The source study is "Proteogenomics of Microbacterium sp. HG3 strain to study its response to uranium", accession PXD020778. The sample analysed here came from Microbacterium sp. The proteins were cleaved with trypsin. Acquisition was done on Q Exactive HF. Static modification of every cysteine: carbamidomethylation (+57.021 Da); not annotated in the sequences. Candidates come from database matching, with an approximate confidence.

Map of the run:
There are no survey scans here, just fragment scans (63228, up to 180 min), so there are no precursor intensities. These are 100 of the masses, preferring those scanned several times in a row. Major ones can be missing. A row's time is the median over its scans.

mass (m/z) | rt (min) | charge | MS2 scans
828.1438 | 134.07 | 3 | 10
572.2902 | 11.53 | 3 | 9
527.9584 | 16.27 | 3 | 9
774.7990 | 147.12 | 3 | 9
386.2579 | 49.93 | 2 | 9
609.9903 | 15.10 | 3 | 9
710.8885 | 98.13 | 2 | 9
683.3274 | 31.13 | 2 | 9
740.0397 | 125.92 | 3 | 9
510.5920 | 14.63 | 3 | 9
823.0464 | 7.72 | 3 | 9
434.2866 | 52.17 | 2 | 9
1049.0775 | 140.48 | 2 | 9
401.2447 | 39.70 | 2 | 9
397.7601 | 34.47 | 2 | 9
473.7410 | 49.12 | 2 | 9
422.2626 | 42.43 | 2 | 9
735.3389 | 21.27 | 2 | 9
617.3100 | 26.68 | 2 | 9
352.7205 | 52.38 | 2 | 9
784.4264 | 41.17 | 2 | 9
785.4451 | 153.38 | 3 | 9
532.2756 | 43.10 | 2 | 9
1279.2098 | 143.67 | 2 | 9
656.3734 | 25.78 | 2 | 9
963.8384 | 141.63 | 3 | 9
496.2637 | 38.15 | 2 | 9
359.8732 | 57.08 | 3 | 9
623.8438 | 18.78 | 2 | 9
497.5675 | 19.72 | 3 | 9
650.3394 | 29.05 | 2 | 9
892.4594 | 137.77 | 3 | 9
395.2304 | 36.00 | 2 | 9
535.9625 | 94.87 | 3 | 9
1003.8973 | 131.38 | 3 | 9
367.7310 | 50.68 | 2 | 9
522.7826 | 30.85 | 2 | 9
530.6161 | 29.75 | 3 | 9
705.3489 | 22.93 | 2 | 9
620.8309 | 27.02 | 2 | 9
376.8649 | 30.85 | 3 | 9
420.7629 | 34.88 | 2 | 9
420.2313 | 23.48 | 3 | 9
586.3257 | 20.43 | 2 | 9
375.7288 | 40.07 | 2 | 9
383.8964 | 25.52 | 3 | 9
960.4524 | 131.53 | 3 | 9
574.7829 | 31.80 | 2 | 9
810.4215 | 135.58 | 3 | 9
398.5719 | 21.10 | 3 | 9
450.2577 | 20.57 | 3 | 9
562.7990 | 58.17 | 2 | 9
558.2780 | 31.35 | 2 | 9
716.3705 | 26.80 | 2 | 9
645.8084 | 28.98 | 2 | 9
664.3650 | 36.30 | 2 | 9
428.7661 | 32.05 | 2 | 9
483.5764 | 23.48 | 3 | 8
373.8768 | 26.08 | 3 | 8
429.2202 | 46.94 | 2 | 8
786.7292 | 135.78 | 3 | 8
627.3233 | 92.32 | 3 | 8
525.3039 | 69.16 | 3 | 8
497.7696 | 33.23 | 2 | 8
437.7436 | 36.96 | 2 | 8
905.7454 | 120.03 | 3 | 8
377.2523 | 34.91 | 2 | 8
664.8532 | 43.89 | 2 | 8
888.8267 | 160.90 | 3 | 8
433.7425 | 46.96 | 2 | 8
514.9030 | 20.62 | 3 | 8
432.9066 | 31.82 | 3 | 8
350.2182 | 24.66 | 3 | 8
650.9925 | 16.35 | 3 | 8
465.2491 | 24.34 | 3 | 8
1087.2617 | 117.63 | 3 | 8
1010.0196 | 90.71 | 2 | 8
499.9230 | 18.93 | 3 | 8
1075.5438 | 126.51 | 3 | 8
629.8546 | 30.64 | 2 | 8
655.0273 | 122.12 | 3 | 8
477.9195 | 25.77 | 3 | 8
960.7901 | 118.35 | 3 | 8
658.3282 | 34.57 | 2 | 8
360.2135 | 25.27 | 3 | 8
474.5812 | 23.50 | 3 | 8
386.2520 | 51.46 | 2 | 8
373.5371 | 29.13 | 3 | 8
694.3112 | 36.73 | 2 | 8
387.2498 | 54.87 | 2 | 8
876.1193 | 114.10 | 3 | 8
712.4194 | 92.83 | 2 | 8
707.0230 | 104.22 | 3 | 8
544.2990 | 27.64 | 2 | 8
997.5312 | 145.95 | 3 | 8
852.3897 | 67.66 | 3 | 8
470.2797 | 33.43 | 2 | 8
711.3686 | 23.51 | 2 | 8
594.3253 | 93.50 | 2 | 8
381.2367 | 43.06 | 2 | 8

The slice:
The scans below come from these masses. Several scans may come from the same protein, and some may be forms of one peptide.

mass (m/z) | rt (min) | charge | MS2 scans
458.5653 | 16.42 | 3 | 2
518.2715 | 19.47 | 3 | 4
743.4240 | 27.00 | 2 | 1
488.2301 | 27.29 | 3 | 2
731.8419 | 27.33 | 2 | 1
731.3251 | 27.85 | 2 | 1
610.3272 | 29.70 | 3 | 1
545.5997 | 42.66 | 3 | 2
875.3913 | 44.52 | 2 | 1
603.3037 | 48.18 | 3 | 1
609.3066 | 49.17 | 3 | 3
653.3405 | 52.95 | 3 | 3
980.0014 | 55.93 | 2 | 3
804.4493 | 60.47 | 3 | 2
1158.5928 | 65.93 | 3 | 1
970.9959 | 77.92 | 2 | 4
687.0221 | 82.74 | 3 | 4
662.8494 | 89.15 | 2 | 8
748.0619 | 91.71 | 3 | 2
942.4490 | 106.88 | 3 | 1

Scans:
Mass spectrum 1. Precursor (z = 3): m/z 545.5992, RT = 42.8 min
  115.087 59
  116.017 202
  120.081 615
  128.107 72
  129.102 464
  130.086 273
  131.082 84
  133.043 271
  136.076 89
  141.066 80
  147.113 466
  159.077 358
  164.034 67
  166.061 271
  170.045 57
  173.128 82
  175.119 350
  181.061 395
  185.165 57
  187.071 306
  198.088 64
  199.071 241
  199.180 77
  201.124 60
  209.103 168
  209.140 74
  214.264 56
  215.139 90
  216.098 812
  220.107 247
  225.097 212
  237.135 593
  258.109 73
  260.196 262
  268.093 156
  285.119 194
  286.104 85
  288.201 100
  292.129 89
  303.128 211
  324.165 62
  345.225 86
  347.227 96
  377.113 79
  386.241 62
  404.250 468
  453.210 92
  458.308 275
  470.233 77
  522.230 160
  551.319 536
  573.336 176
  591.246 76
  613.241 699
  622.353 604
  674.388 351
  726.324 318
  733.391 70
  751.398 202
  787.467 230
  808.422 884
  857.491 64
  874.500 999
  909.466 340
Interpreted peaks:
* 147.113 = y1 +K
* 260.196 = y2 +L
* 347.227 = y3 +S
* 404.250 = y4 +G
* 551.319 = y5 +F
* 622.353 = y6 +A
* 751.398 = y7 +E
* 808.422 = y8 +G
* 909.466 = y9 +T
* 237.135 = b2 +VH
* 324.165 = b3 +S
* 453.210 = b4 +E
* 613.241 = b5 +C
* 726.324 = b6 +L
* 129.102 = y1-18
* 130.086 = y1-17
* 386.241 = y4-18
* 733.391 = y7-18
* 209.140 = a2
* 131.082 = internal TG-28
* 141.066 = internal TG-18
* 159.077 = internal TG
* 173.128 = internal SL-28
* 187.071 = internal GE
* 201.124 = internal SL
* 215.139 = internal LT
* 225.097 = internal HS
* 258.109 = internal GEA
* 292.129 = internal FGS
* 377.113 = internal SEC
* 120.081 = immonium F
* 133.043 = immonium C(cam)
First choice: VHSECLTGEAFGSLK
ID confidence: very high, 99%
Source protein: Bifunctional 3,4-dihydroxy-2-butanone-4-phosphate synthase/GTP cyclohydrolase II (NMQ05_12355, A0ACD4B2Z0, Microbacterium maritypicum)

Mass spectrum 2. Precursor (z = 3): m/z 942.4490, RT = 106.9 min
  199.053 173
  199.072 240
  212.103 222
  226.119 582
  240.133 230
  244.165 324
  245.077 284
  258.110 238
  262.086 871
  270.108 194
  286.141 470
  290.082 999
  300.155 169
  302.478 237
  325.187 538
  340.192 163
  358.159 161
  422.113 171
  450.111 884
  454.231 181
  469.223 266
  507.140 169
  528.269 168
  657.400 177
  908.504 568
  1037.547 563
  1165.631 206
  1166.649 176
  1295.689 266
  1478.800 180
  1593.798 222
Interpreted peaks:
* 469.223 = y3 +YMR
* 908.504 = y8
* 1037.547 = y9 +E
* 1165.631 = y10 +K
* 1478.800 = y13 +AIE
* 290.082 = b2 +CE
* 450.111 = b3 +C
* 507.140 = b4 +G
* 262.086 = a2
* 422.113 = a3
* 226.119 = internal PQ
* 300.155 = internal ALD
* 454.231 = internal PQLD
First choice: CECGPQLDSALDAIEKEGGIVIYMR with an M+1 precursor
ID confidence: high, 85%
Source protein: Bifunctional 3,4-dihydroxy-2-butanone-4-phosphate synthase/GTP cyclohydrolase II (NMQ05_12355, A0ACD4B2Z0, Microbacterium maritypicum)

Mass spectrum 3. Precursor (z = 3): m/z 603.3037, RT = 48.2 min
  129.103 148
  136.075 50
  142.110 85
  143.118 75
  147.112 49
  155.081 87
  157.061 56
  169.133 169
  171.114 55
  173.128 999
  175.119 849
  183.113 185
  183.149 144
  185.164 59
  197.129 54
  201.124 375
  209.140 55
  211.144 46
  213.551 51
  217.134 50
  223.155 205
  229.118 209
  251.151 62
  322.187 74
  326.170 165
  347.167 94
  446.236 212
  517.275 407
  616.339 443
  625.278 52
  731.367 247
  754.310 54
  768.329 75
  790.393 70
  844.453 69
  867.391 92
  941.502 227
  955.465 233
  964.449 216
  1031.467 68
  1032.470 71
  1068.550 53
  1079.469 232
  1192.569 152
Interpreted peaks:
* 175.119 = y1 +R
* 347.167 = y3 +GD
* 446.236 = y4 +V
* 517.275 = y5 +A
* 616.339 = y6 +V
* 731.367 = y7 +D
* 844.453 = y8 +L
* 941.502 = y9 +P
* 790.393 = y15^2
* 229.118 = b2 +ID
* 768.329 = b7
* 867.391 = b8 +V
* 964.449 = b9 +P
* 1192.569 = b11 +LD
* 201.124 = a2
* 143.118 = internal VA-28
* 169.133 = internal VP-28
* 171.114 = internal VA
* 183.149 = internal PL-28
* 197.129 = internal VP
* 211.144 = internal PL
* 326.170 = internal PLD
First choice: IDDNGN[Ammonia-loss]RVPLDVAVGDR
ID confidence: very low, 35%
Runners-up: IDDN[Ammonia-loss]GNRVPLDVAVGDR [very low, 25%]; IDDN[Ammonia-loss]GNRVPIDVAVGDR [very low, 15%]
Source protein: Co-chaperone GroES (groES, A0ACD4B8W6, Microbacterium maritypicum), if the peptide is right

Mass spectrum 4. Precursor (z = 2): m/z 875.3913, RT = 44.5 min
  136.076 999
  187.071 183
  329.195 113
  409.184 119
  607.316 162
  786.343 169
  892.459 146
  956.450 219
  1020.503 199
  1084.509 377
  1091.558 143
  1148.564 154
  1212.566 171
Interpreted peaks:
* 409.184 = y3 +SM[Oxidation]R
* 786.343 = y6 +DVY
* 956.450 = y8 +GI
* 1084.509 = y10 +GA
* 1212.566 = y12 +GA
* 187.071 = b2 +GE
* 607.316 = y5-64
* 1020.503 = y10-64
* 1148.564 = y12-64
* 136.076 = immonium Y
First choice: GEYSTGAGAGIDVYSM[Oxidation]R
ID confidence: high, 90%

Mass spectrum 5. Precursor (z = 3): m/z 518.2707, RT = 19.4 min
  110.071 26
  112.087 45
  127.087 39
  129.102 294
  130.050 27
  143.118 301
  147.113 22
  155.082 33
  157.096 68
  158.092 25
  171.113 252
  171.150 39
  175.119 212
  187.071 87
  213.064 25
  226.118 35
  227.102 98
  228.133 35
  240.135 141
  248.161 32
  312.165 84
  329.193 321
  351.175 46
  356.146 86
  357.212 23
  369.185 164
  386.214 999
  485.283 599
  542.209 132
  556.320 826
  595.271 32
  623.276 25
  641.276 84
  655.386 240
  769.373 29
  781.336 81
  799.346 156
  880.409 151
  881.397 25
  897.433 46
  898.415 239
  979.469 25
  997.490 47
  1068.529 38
Interpreted peaks:
* 175.119 = y1 +R
* 329.193 = y3 +PG
* 386.214 = y4 +G
* 485.283 = y5 +V
* 556.320 = y6 +A
* 655.386 = y7 +V
* 799.346 = b7
* 898.415 = b8 +V
* 997.490 = b9 +V
* 1068.529 = b10 +A
* 158.092 = y1-17
* 312.165 = y3-17
* 369.185 = y4-17
* 240.135 = b2-18
* 595.271 = b5-18
* 781.336 = b7-18
* 880.409 = b8-18
* 979.469 = b9-18
* 127.087 = internal GP-28
* 129.102 = internal VG-28
* 143.118 = internal VA-28
* 155.082 = internal GP
* 157.096 = internal VG
* 171.113 = internal VA
* 187.071 = internal EG
* 227.102 = internal PQ[Deamidated]
* 228.133 = internal AVG
* 356.146 = internal PQ[Deamidated]E
* 542.209 = internal PQ[Deamidated]EGE
* 641.276 = internal PQ[Deamidated]EGEV
* 112.087 = immonium R-17
First choice: EKPQ[Deamidated]EGEVVAVGPGR
ID confidence: high, 95%
Source protein: Co-chaperone GroES (groES, A0ACD4B8W6, Microbacterium maritypicum)

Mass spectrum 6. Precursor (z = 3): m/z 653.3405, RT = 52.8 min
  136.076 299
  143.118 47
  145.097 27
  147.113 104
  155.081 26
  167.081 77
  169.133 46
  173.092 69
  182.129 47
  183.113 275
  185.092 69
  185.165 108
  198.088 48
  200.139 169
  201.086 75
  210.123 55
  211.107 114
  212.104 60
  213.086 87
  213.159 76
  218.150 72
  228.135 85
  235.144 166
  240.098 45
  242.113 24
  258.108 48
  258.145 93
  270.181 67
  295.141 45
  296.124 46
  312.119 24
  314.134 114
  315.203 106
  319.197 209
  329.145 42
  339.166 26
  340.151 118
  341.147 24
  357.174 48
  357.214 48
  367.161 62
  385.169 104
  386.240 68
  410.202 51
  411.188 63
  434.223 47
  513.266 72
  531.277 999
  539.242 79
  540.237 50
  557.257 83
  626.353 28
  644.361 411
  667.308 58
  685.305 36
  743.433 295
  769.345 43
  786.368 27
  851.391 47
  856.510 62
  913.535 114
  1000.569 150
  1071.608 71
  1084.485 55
Interpreted peaks:
* 147.113 = y1 +K
* 218.150 = y2 +A
* 319.197 = y3 +T
* 434.223 = y4 +D
* 531.277 = y5 +P
* 644.361 = y6 +I
* 743.433 = y7 +V
* 856.510 = y8 +L
* 913.535 = y9 +G
* 1000.569 = y10 +S
* 1071.608 = y11 +A
* 228.135 = b2 +QV
* 357.174 = b3 +E
* 557.257 = b5 +AE
* 685.305 = b6 +Q
* 786.368 = b7 +T
* 513.266 = y5-18
* 626.353 = y6-18
* 210.123 = b2-18
* 211.107 = b2-17
* 339.166 = b3-18
* 340.151 = b3-17
* 410.202 = b4-18
* 411.188 = b4-17
* 539.242 = b5-18
* 540.237 = b5-17
* 667.308 = b6-18
* 769.345 = b7-17
* 1084.485 = b11-18
* 200.139 = a2
* 145.097 = internal TA-28
* 155.081 = internal TA-18
* 173.092 = internal TA
* 185.092 = internal PD-28
* 185.165 = internal LV-28
* 201.086 = internal EA
* 213.086 = internal PD
* 213.159 = internal LV
* 240.098 = internal EQ-18
* 258.108 = internal EQ
* 258.145 = internal SGL
* 270.181 = internal GLV
* 296.124 = internal PDT-18
* 314.134 = internal PDT
* 329.145 = internal AEQ
* 357.214 = internal SGLV
* 385.169 = internal PDTA
First choice: QVEAEQTTASGLVIPDTAK
ID confidence: very high, 99%
Source protein: Co-chaperone GroES (groES, A0ACD4B8W6, Microbacterium maritypicum)

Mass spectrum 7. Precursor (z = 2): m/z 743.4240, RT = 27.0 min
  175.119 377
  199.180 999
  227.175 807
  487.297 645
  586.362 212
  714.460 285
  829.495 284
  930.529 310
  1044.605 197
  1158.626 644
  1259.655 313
Interpreted peaks:
* 175.119 = y1 +R
* 487.297 = y4 +AQL
* 586.362 = y5 +V
* 714.460 = y6 +K
* 829.495 = y7 +D
* 930.529 = y8 +T
* 1158.626 = y10 +NN
* 1259.655 = y11 +T
* 227.175 = b2 +LL
* 199.180 = a2
First choice: LLTNNTDKVAQLR
ID confidence: very high, 99%
Source protein: Bifunctional 3,4-dihydroxy-2-butanone-4-phosphate synthase/GTP cyclohydrolase II (NMQ05_12355, A0ACD4B2Z0, Microbacterium maritypicum)

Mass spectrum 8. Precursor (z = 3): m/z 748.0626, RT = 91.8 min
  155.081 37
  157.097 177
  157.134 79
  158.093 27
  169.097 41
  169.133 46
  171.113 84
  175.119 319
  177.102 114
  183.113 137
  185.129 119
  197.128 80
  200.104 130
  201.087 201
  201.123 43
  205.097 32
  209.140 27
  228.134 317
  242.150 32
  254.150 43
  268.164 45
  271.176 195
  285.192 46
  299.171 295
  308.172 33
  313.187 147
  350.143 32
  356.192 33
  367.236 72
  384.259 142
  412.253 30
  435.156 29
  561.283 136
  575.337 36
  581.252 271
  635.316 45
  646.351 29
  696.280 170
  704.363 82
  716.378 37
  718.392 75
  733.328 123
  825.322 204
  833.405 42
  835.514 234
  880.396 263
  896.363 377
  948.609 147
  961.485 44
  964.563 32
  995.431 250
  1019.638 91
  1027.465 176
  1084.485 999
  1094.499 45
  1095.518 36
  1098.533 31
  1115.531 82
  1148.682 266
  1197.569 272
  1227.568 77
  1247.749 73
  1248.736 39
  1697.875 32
Interpreted peaks:
* 175.119 = y1 +R
* 581.252 = y5
* 696.280 = y6 +D
* 825.322 = y7 +E
* 896.363 = y8 +A
* 995.431 = y9 +V
* 1094.499 = y10 +V
* 185.129 = b2 +LA
* 242.150 = b3 +G
* 835.514 = b9
* 948.609 = b10 +I
* 1019.638 = b11 +A
* 1148.682 = b12 +E
* 1247.749 = b13 +V
* 158.093 = y1-17
* 157.134 = a2
* 254.150 = internal PVG
* 313.187 = internal GAIA
First choice: LAGLRPVGAIAEVVAEDGSMMR
ID confidence: very high, 99%
Source protein: Bifunctional 3,4-dihydroxy-2-butanone-4-phosphate synthase/GTP cyclohydrolase II (NMQ05_12355, A0ACD4B2Z0, Microbacterium maritypicum)
Apparently also in the isolation window: VGAAIGFFGDAWER/2 at m/z 748.37, with b2 157.097, b3 228.134, b4 299.171, b5 412.253, y4 561.283, y6 733.328, y7 880.396, y8 1027.465, y9 1084.485, y10 1197.569

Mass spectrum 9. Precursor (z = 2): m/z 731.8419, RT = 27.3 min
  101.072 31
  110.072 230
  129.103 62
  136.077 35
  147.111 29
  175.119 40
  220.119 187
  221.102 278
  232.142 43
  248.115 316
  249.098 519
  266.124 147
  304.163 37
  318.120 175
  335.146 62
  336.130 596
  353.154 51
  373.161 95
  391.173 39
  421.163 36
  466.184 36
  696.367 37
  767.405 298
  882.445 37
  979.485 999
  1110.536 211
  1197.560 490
Interpreted peaks:
* 175.119 = y1 +R
* 232.142 = y2 +G
* 696.367 = y6
* 767.405 = y7 +A
* 882.445 = y8 +D
* 979.485 = y9 +P
* 1110.536 = y10 +M
* 1197.560 = y11 +S
* 266.124 = b2 +QH
* 353.154 = b3 +S
* 248.115 = b2-18
* 249.098 = b2-17
* 335.146 = b3-18
* 336.130 = b3-17
* 466.184 = b4-18
* 101.072 = a1
* 110.072 = immonium H
* 136.077 = immonium Y
First choice: QHSMPDASTIYGR
ID confidence: very high, 99%

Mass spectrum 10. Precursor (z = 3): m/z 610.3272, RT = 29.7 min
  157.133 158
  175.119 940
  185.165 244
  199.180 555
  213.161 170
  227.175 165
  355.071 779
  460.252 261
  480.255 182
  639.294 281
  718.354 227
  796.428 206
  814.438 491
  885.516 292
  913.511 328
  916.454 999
Interpreted peaks:
* 175.119 = y1 +R
* 480.255 = y4 +GTF
* 718.354 = y6 +TH
* 916.454 = y8 +PT
* 814.438 = b8
* 913.511 = b9 +V
* 796.428 = b8-18
* 885.516 = a9
First choice: VSLRADATVPTTHGTFR
ID confidence: high, 90%
Source protein: Bifunctional 3,4-dihydroxy-2-butanone-4-phosphate synthase/GTP cyclohydrolase II (NMQ05_12355, A0ACD4B2Z0, Microbacterium maritypicum)

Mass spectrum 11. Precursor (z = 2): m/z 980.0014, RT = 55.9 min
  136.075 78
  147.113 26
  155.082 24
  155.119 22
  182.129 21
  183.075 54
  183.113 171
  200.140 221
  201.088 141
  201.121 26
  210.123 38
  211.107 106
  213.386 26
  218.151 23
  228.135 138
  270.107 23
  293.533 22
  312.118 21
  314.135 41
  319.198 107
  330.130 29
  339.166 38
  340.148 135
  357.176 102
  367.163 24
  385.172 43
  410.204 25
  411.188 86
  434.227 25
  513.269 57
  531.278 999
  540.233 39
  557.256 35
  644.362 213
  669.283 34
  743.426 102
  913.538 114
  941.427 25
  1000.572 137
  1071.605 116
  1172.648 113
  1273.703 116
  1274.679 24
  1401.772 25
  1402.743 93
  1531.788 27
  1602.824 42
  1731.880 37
Relative to scan 6, the neutral mass is about 0.99 Da heavier. The peaks in common include that scan's y3, y4, y5, y6, y7, y9, y10 and y11.
Interpreted peaks:
* 147.113 = y1 +K
* 218.151 = y2 +A
* 319.198 = y3 +T
* 434.227 = y4 +D
* 531.278 = y5 +P
* 644.362 = y6 +I
* 743.426 = y7 +V
* 913.538 = y9 +GL
* 1000.572 = y10 +S
* 1071.605 = y11 +A
* 1172.648 = y12 +T
* 1273.703 = y13 +T
* 1402.743 = y14 +Q[Deamidated]
* 1531.788 = y15 +E
* 1602.824 = y16 +A
* 1731.880 = y17 +E
* 228.135 = b2 +QV
* 357.176 = b3 +E
* 557.256 = b5 +AE
* 201.121 = y2-17
* 513.269 = y5-18
* 210.123 = b2-18
* 211.107 = b2-17
* 339.166 = b3-18
* 340.148 = b3-17
* 410.204 = b4-18
* 411.188 = b4-17
* 540.233 = b5-17
* 941.427 = b9-18
* 200.140 = a2
* 183.075 = internal EA-18
* 201.088 = internal EA
* 312.118 = internal EAE-18
* 314.135 = internal PDT
* 330.130 = internal EAE
* 385.172 = internal PDTA
First choice: QVEAEQ[Deamidated]TTASGLVIPDTAK
ID confidence: very high, 99%
Source protein: Co-chaperone GroES (groES, A0ACD4B8W6, Microbacterium maritypicum)

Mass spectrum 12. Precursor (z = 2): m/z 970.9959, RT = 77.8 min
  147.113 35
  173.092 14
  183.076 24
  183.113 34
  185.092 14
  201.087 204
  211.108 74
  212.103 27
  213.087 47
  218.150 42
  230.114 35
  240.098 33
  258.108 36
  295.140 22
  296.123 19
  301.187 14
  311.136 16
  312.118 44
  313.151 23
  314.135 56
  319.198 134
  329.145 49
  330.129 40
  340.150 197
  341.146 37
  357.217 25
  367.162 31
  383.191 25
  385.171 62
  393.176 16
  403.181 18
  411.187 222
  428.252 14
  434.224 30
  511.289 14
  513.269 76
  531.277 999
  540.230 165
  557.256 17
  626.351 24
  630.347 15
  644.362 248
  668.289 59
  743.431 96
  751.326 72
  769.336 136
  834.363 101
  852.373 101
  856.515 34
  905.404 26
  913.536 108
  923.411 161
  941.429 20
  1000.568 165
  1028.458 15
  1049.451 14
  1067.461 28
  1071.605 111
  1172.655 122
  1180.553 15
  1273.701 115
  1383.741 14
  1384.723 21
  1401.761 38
Compared with scan 6, the neutral mass is about 17.02 Da lighter. Recurring here: that scan's y4, y5, y6, y7, y8, y9, y10 and y11. Moved by the same mass: scan 6's b2 to 211.108, b3 to 340.150, b5 to 540.230, b6 to 668.289, b7 to 769.336.
Interpreted peaks:
* 147.113 = y1 +K
* 218.150 = y2 +A
* 319.198 = y3 +T
* 434.224 = y4 +D
* 531.277 = y5 +P
* 644.362 = y6 +I
* 743.431 = y7 +V
* 856.515 = y8 +L
* 913.536 = y9 +G
* 1000.568 = y10 +S
* 1071.605 = y11 +A
* 1172.655 = y12 +T
* 1273.701 = y13 +T
* 1401.761 = y14 +Q
* 211.108 = b2 +[Gln->pyro-Glu]-QV
* 340.150 = b3 +E
* 411.187 = b4 +A
* 540.230 = b5 +E
* 668.289 = b6 +Q
* 769.336 = b7 +T
* 941.429 = b9 +TA
* 1028.458 = b10 +S
* 301.187 = y3-18
* 513.269 = y5-18
* 626.351 = y6-18
* 1383.741 = y14-18
* 1384.723 = y14-17
* 393.176 = b4-18
* 751.326 = b7-18
* 852.373 = b8-18
* 923.411 = b9-18
* 1067.461 = b11-18
* 1180.553 = b12-18
* 183.113 = a2
* 383.191 = a4
* 173.092 = internal TA
* 183.076 = internal EA-18
* 185.092 = internal PD-28
* 201.087 = internal EA
* 212.103 = internal QT-18
* 213.087 = internal PD
* 230.114 = internal QT
* 240.098 = internal EQ-18
* 258.108 = internal EQ
* 296.123 = internal PDT-18
* 311.136 = internal AEQ-18
* 312.118 = internal EAE-18
* 314.135 = internal PDT
* 329.145 = internal AEQ
* 330.129 = internal EAE
* 385.171 = internal PDTA
First choice: [Gln->pyro-Glu]-QVEAEQTTASGLVIPDTAK
ID confidence: very high, 99%
Source protein: Co-chaperone GroES (groES, A0ACD4B8W6, Microbacterium maritypicum)

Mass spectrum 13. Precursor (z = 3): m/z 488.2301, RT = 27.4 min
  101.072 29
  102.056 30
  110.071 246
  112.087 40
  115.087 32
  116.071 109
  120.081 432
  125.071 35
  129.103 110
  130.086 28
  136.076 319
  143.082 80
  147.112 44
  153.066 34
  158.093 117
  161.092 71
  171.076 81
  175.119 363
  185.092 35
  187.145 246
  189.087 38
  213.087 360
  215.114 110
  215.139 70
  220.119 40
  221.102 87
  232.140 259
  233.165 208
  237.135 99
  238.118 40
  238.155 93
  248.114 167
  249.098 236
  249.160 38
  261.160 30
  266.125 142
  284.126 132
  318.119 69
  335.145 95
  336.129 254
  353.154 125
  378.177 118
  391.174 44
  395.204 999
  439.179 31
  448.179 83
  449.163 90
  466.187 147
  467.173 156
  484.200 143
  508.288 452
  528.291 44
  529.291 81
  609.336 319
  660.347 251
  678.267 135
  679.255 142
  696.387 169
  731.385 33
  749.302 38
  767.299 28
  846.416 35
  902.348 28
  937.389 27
The same neutral mass as scan 9, in a different charge state and at about the same time. The peaks in common include scan 9's b2, b3, y1 and y2.
Interpreted peaks:
* 175.119 = y1 +R
* 232.140 = y2 +G
* 395.204 = y3 +Y
* 508.288 = y4 +I
* 609.336 = y5 +T
* 266.125 = b2 +QH
* 353.154 = b3 +S
* 484.200 = b4 +M
* 158.093 = y1-17
* 215.114 = y2-17
* 378.177 = y3-17
* 248.114 = b2-18
* 249.098 = b2-17
* 335.145 = b3-18
* 336.129 = b3-17
* 466.187 = b4-18
* 467.173 = b4-17
* 678.267 = b6-18
* 679.255 = b6-17
* 749.302 = b7-18
* 937.389 = b9-18
* 101.072 = a1
* 161.092 = internal ST-28
* 171.076 = internal ST-18
* 185.092 = internal PD-28
* 187.145 = internal TI-28
* 189.087 = internal ST
* 213.087 = internal PD
* 215.139 = internal TI
* 284.126 = internal PDA
* 110.071 = immonium H
* 112.087 = immonium R-17
* 136.076 = immonium Y
First choice: QHSMPDASTIYGR
ID confidence: very high, 99%

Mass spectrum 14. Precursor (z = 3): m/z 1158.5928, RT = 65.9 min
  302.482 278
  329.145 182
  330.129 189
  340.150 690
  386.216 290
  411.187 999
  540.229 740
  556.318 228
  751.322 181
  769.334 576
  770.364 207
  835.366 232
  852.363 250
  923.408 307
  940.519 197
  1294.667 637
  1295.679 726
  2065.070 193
Relative to scan 12, this peptide measures about 1532.78 Da heavier. Recurring here: scan 12's b3, b4, b5 and b7.
Interpreted peaks:
* 386.216 = y4
* 556.318 = y6 +AV
* 940.519 = y10
* 1294.667 = y13 +PQE
* 340.150 = b3 +[Gln->pyro-Glu]-QVE
* 411.187 = b4 +A
* 540.229 = b5 +E
* 769.334 = b7 +QT
* 751.322 = b7-18
* 852.363 = b8-18
* 923.408 = b9-18
* 329.145 = internal AEQ
* 330.129 = internal EAE
* 1295.679 = y13 13C
First choice: [Gln->pyro-Glu]-QVEAEQTTASGLVIPDTAKEKPQEGEVVAVGPGR
ID confidence: low, 60%
Source protein: Co-chaperone GroES (groES, A0ACD4B8W6, Microbacterium maritypicum), if the peptide is right

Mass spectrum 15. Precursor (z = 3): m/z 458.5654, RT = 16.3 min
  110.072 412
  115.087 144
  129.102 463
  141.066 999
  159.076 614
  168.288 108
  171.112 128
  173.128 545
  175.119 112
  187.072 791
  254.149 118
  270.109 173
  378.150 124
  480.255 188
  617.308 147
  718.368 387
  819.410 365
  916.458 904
Compared with scan 10, this peptide measures about 455.29 Da lighter. Shared peaks include scan 10's y1, y4, y6 and y8.
Interpreted peaks:
* 175.119 = y1 +R
* 480.255 = y4 +GTF
* 617.308 = y5 +H
* 718.368 = y6 +T
* 819.410 = y7 +T
* 916.458 = y8 +P
* 187.072 = b2 +AD
* 159.076 = a2
* 110.072 = immonium H
First choice: ADATVPTTHGTFR
ID confidence: very high, 99%
Source protein: Bifunctional 3,4-dihydroxy-2-butanone-4-phosphate synthase/GTP cyclohydrolase II (NMQ05_12355, A0ACD4B2Z0, Microbacterium maritypicum)

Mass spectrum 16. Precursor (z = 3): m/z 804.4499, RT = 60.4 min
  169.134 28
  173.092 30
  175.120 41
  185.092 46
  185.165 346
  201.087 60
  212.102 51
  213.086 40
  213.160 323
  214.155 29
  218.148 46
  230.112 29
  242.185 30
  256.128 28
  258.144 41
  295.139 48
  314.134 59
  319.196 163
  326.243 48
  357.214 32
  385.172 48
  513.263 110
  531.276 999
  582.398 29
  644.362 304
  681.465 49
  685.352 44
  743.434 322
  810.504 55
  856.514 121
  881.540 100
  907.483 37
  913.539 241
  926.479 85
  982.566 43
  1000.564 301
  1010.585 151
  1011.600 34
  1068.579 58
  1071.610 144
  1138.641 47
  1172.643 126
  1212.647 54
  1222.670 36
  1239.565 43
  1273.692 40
Relative to scan 6, the neutral mass is about 453.33 Da heavier. The peaks in common include scan 6's y3, y5, y6, y7, y8, y9, y10 and y11. Shifted by that mass: that scan's b2 to 681.465 (b6 here), b3 to 810.504 (b7 here), b5 to 1010.585 (b9 here), b6 to 1138.641 (b10 here).
Interpreted peaks:
* 218.148 = y2 +AK
* 319.196 = y3 +T
* 531.276 = y5 +PD
* 644.362 = y6 +I
* 743.434 = y7 +V
* 856.514 = y8 +L
* 913.539 = y9 +G
* 1000.564 = y10 +S
* 1071.610 = y11 +A
* 1172.643 = y12 +T
* 1273.692 = y13 +T
* 213.160 = b2 +IV
* 326.243 = b3 +I
* 582.398 = b5 +KQ
* 681.465 = b6 +V
* 810.504 = b7 +E
* 881.540 = b8 +A
* 1010.585 = b9 +E
* 1138.641 = b10 +Q
* 513.263 = y5-18
* 982.566 = y10-18
* 1222.670 = b11-17
* 185.165 = a2
* 173.092 = internal TA
* 185.092 = internal PD-28
* 201.087 = internal EA
* 212.102 = internal QT-18
* 213.086 = internal PD
* 230.112 = internal QT
* 242.185 = internal IK
* 258.144 = internal SGL
* 314.134 = internal PDT
* 357.214 = internal SGLV
* 385.172 = internal PDTA
First choice: IVIKQVEAEQTTASGLVIPDTAK
ID confidence: very high, 99%
Source protein: Co-chaperone GroES (groES, A0ACD4B8W6, Microbacterium maritypicum)

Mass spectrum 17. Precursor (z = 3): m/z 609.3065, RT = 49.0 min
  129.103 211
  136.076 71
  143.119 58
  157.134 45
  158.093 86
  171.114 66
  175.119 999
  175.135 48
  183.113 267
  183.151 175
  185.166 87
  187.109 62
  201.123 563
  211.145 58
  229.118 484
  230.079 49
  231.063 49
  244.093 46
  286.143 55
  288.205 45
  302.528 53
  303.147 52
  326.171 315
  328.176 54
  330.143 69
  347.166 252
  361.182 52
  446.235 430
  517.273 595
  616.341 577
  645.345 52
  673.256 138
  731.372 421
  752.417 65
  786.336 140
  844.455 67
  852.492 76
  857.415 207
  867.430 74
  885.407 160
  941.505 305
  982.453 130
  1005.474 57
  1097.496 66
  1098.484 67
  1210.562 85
Interpreted peaks:
* 175.119 = y1 +R
* 347.166 = y3 +GD
* 446.235 = y4 +V
* 517.273 = y5 +A
* 616.341 = y6 +V
* 731.372 = y7 +D
* 844.455 = y8 +L
* 941.505 = y9 +P
* 229.118 = b2 +ID
* 786.336 = b7
* 885.407 = b8 +V
* 982.453 = b9 +P
* 1210.562 = b11 +LD
* 158.093 = y1-17
* 330.143 = y3-17
* 201.123 = a2
* 857.415 = a8
* 143.119 = internal VA-28
* 171.114 = internal VA
* 183.151 = internal PL-28
* 211.145 = internal PL
* 231.063 = internal DD
* 326.171 = internal PLD
First choice: IDDN[Deamidated]GNRVPLDVAVGDR
ID confidence: low, 50%
Runners-up: IDDN[Deamidated]GNRVPIDVAVGDR [very low, 25%]; IDDNGN[Deamidated]RVPLDVAVGDR [very low, 15%]
Source protein: Co-chaperone GroES (groES, A0ACD4B8W6, Microbacterium maritypicum)

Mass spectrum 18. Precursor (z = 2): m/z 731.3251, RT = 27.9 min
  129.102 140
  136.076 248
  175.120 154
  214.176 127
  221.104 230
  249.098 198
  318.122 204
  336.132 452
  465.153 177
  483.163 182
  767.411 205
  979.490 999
Relative to scan 9, the neutral mass is about 1.03 Da lighter. Shared peaks include scan 9's y1, y7 and y9.
Interpreted peaks:
* 175.120 = y1 +R
* 767.411 = y7
* 979.490 = y9 +PD
* 249.098 = b2 +[Gln->pyro-Glu]-QH
* 336.132 = b3 +S
* 483.163 = b4 +M[Oxidation]
* 318.122 = b3-18
* 465.153 = b4-18
* 221.104 = a2
* 136.076 = immonium Y
First choice: [Gln->pyro-Glu]-QHSM[Oxidation]PDASTIYGR
ID confidence: high, 90%

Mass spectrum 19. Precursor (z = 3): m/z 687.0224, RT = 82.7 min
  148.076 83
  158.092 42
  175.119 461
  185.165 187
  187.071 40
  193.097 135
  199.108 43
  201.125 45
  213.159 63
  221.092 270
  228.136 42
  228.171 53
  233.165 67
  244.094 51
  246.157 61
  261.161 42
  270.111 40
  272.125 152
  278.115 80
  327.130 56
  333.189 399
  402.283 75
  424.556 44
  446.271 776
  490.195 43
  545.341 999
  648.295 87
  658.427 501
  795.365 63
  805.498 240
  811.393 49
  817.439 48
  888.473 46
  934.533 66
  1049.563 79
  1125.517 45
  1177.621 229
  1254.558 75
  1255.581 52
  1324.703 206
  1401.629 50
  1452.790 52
Interpreted peaks:
* 175.119 = y1 +R
* 246.157 = y2 +A
* 333.189 = y3 +S
* 446.271 = y4 +L
* 545.341 = y5 +V
* 658.427 = y6 +L
* 805.498 = y7 +F
* 934.533 = y8 +E
* 1049.563 = y9 +D
* 1177.621 = y11 +GA
* 1324.703 = y12 +F
* 1452.790 = y13 +K
* 221.092 = b2 +YG
* 278.115 = b3 +G
* 1125.517 = b11
* 1254.558 = b12 +E
* 1401.629 = b13 +F
* 158.092 = y1-17
* 490.195 = b5-18
* 193.097 = a2
* 185.165 = internal LV-28
* 187.071 = internal AD
* 201.125 = internal LS
* 213.159 = internal LV
* 228.171 = internal VK
* 233.165 = internal FL-28
* 244.094 = internal GAD
* 261.161 = internal FL
First choice: YGGTEVKFGADEFLVLSAR
ID confidence: very high, 99%
Source protein: Co-chaperone GroES (groES, A0ACD4B8W6, Microbacterium maritypicum)

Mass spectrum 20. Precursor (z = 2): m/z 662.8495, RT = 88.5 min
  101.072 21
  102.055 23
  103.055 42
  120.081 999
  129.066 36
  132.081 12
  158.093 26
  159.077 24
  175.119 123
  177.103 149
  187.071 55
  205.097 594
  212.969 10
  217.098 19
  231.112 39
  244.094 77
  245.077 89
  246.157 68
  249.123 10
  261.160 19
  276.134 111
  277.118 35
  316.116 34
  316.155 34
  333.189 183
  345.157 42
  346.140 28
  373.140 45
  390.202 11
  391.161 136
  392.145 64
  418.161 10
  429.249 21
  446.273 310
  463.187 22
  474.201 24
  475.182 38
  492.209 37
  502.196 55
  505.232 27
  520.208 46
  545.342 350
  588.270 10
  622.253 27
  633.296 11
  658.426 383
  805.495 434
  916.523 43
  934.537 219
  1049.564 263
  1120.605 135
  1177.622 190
Compared with scan 19, the neutral mass is about 734.36 Da lighter. The peaks in common include scan 19's y3, y4, y5, y6, y7, y8, y9 and y11. Shifted by that mass: that scan's b11 to 391.161 (b4 here), b12 to 520.208 (b5 here).
Interpreted peaks:
* 175.119 = y1 +R
* 246.157 = y2 +A
* 333.189 = y3 +S
* 446.273 = y4 +L
* 545.342 = y5 +V
* 658.426 = y6 +L
* 805.495 = y7 +F
* 934.537 = y8 +E
* 1049.564 = y9 +D
* 1120.605 = y10 +A
* 1177.622 = y11 +G
* 205.097 = b2 +FG
* 276.134 = b3 +A
* 391.161 = b4 +D
* 520.208 = b5 +E
* 158.093 = y1-17
* 429.249 = y4-17
* 916.523 = y8-18
* 502.196 = b5-18
* 177.103 = a2
* 492.209 = a5
* 101.072 = internal GA-28
* 129.066 = internal GA
* 159.077 = internal SA
* 187.071 = internal AD
* 244.094 = internal GAD
* 245.077 = internal DE
* 249.123 = internal EF-28
* 261.160 = internal FL
* 277.118 = internal EF
* 316.116 = internal ADE
* 390.202 = internal EFL
* 392.145 = internal DEF
* 505.232 = internal DEFL
* 102.055 = immonium E
* 120.081 = immonium F
First choice: FGADEFLVLSAR
ID confidence: very high, 99%
Source protein: Co-chaperone GroES (groES, A0ACD4B8W6, Microbacterium maritypicum)

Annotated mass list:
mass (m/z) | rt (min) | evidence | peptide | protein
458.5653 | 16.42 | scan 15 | ADATVPTTHGTFR | Bifunctional 3,4-dihydroxy-2-butanone-4-phosphate synthase/GTP cyclohydrolase II (A0ACD4B2Z0)
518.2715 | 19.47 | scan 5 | EKPQ[Deamidated]EGEVVAVGPGR | groES
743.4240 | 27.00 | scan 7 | LLTNNTDKVAQLR | Bifunctional 3,4-dihydroxy-2-butanone-4-phosphate synthase/GTP cyclohydrolase II (A0ACD4B2Z0)
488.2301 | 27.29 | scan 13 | QHSMPDASTIYGR | -
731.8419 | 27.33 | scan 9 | QHSMPDASTIYGR | -
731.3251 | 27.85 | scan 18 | [Gln->pyro-Glu]-QHSM[Oxidation]PDASTIYGR | -
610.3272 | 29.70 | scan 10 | VSLRADATVPTTHGTFR | Bifunctional 3,4-dihydroxy-2-butanone-4-phosphate synthase/GTP cyclohydrolase II (A0ACD4B2Z0)
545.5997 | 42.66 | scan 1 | VHSECLTGEAFGSLK | Bifunctional 3,4-dihydroxy-2-butanone-4-phosphate synthase/GTP cyclohydrolase II (A0ACD4B2Z0)
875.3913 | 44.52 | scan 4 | GEYSTGAGAGIDVYSM[Oxidation]R | -
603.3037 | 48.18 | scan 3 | IDDNGN[Ammonia-loss]RVPLDVAVGDR (only a guess) | groES, if the peptide is right
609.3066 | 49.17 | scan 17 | IDDN[Deamidated]GNRVPLDVAVGDR (site uncertain) | groES
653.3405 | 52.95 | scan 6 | QVEAEQTTASGLVIPDTAK | groES
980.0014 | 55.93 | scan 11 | QVEAEQ[Deamidated]TTASGLVIPDTAK | groES
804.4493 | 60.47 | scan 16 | IVIKQVEAEQTTASGLVIPDTAK | groES
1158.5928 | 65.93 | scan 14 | [Gln->pyro-Glu]-QVEAEQTTASGLVIPDTAKEKPQEGEVVAVGPGR (uncertain) | groES, if the peptide is right
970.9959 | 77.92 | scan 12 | [Gln->pyro-Glu]-QVEAEQTTASGLVIPDTAK | groES
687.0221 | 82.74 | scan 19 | YGGTEVKFGADEFLVLSAR | groES
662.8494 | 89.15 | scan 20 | FGADEFLVLSAR | groES
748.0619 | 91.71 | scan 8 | LAGLRPVGAIAEVVAEDGSMMR | Bifunctional 3,4-dihydroxy-2-butanone-4-phosphate synthase/GTP cyclohydrolase II (A0ACD4B2Z0)
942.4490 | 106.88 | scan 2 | CECGPQLDSALDAIEKEGGIVIYMR with an M+1 precursor | Bifunctional 3,4-dihydroxy-2-butanone-4-phosphate synthase/GTP cyclohydrolase II (A0ACD4B2Z0)

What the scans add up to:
- Scans 1, 2, 7, 8, 10 and 15: 6 peptides of Bifunctional 3,4-dihydroxy-2-butanone-4-phosphate synthase/GTP cyclohydrolase II (NMQ05_12355, A0ACD4B2Z0, Microbacterium maritypicum). These scans cover residues 153-174, 217-233, 262-301 and 359-371 of its 422 residues.
- Scans 5, 6, 11, 12, 16, 17, 19 and 20: 6 peptides of Co-chaperone GroES (groES, A0ACD4B8W6, Microbacterium maritypicum). These scans cover residues 12-66 and 72-90 of its 98 residues. Scans 3 and 14 may belong here too.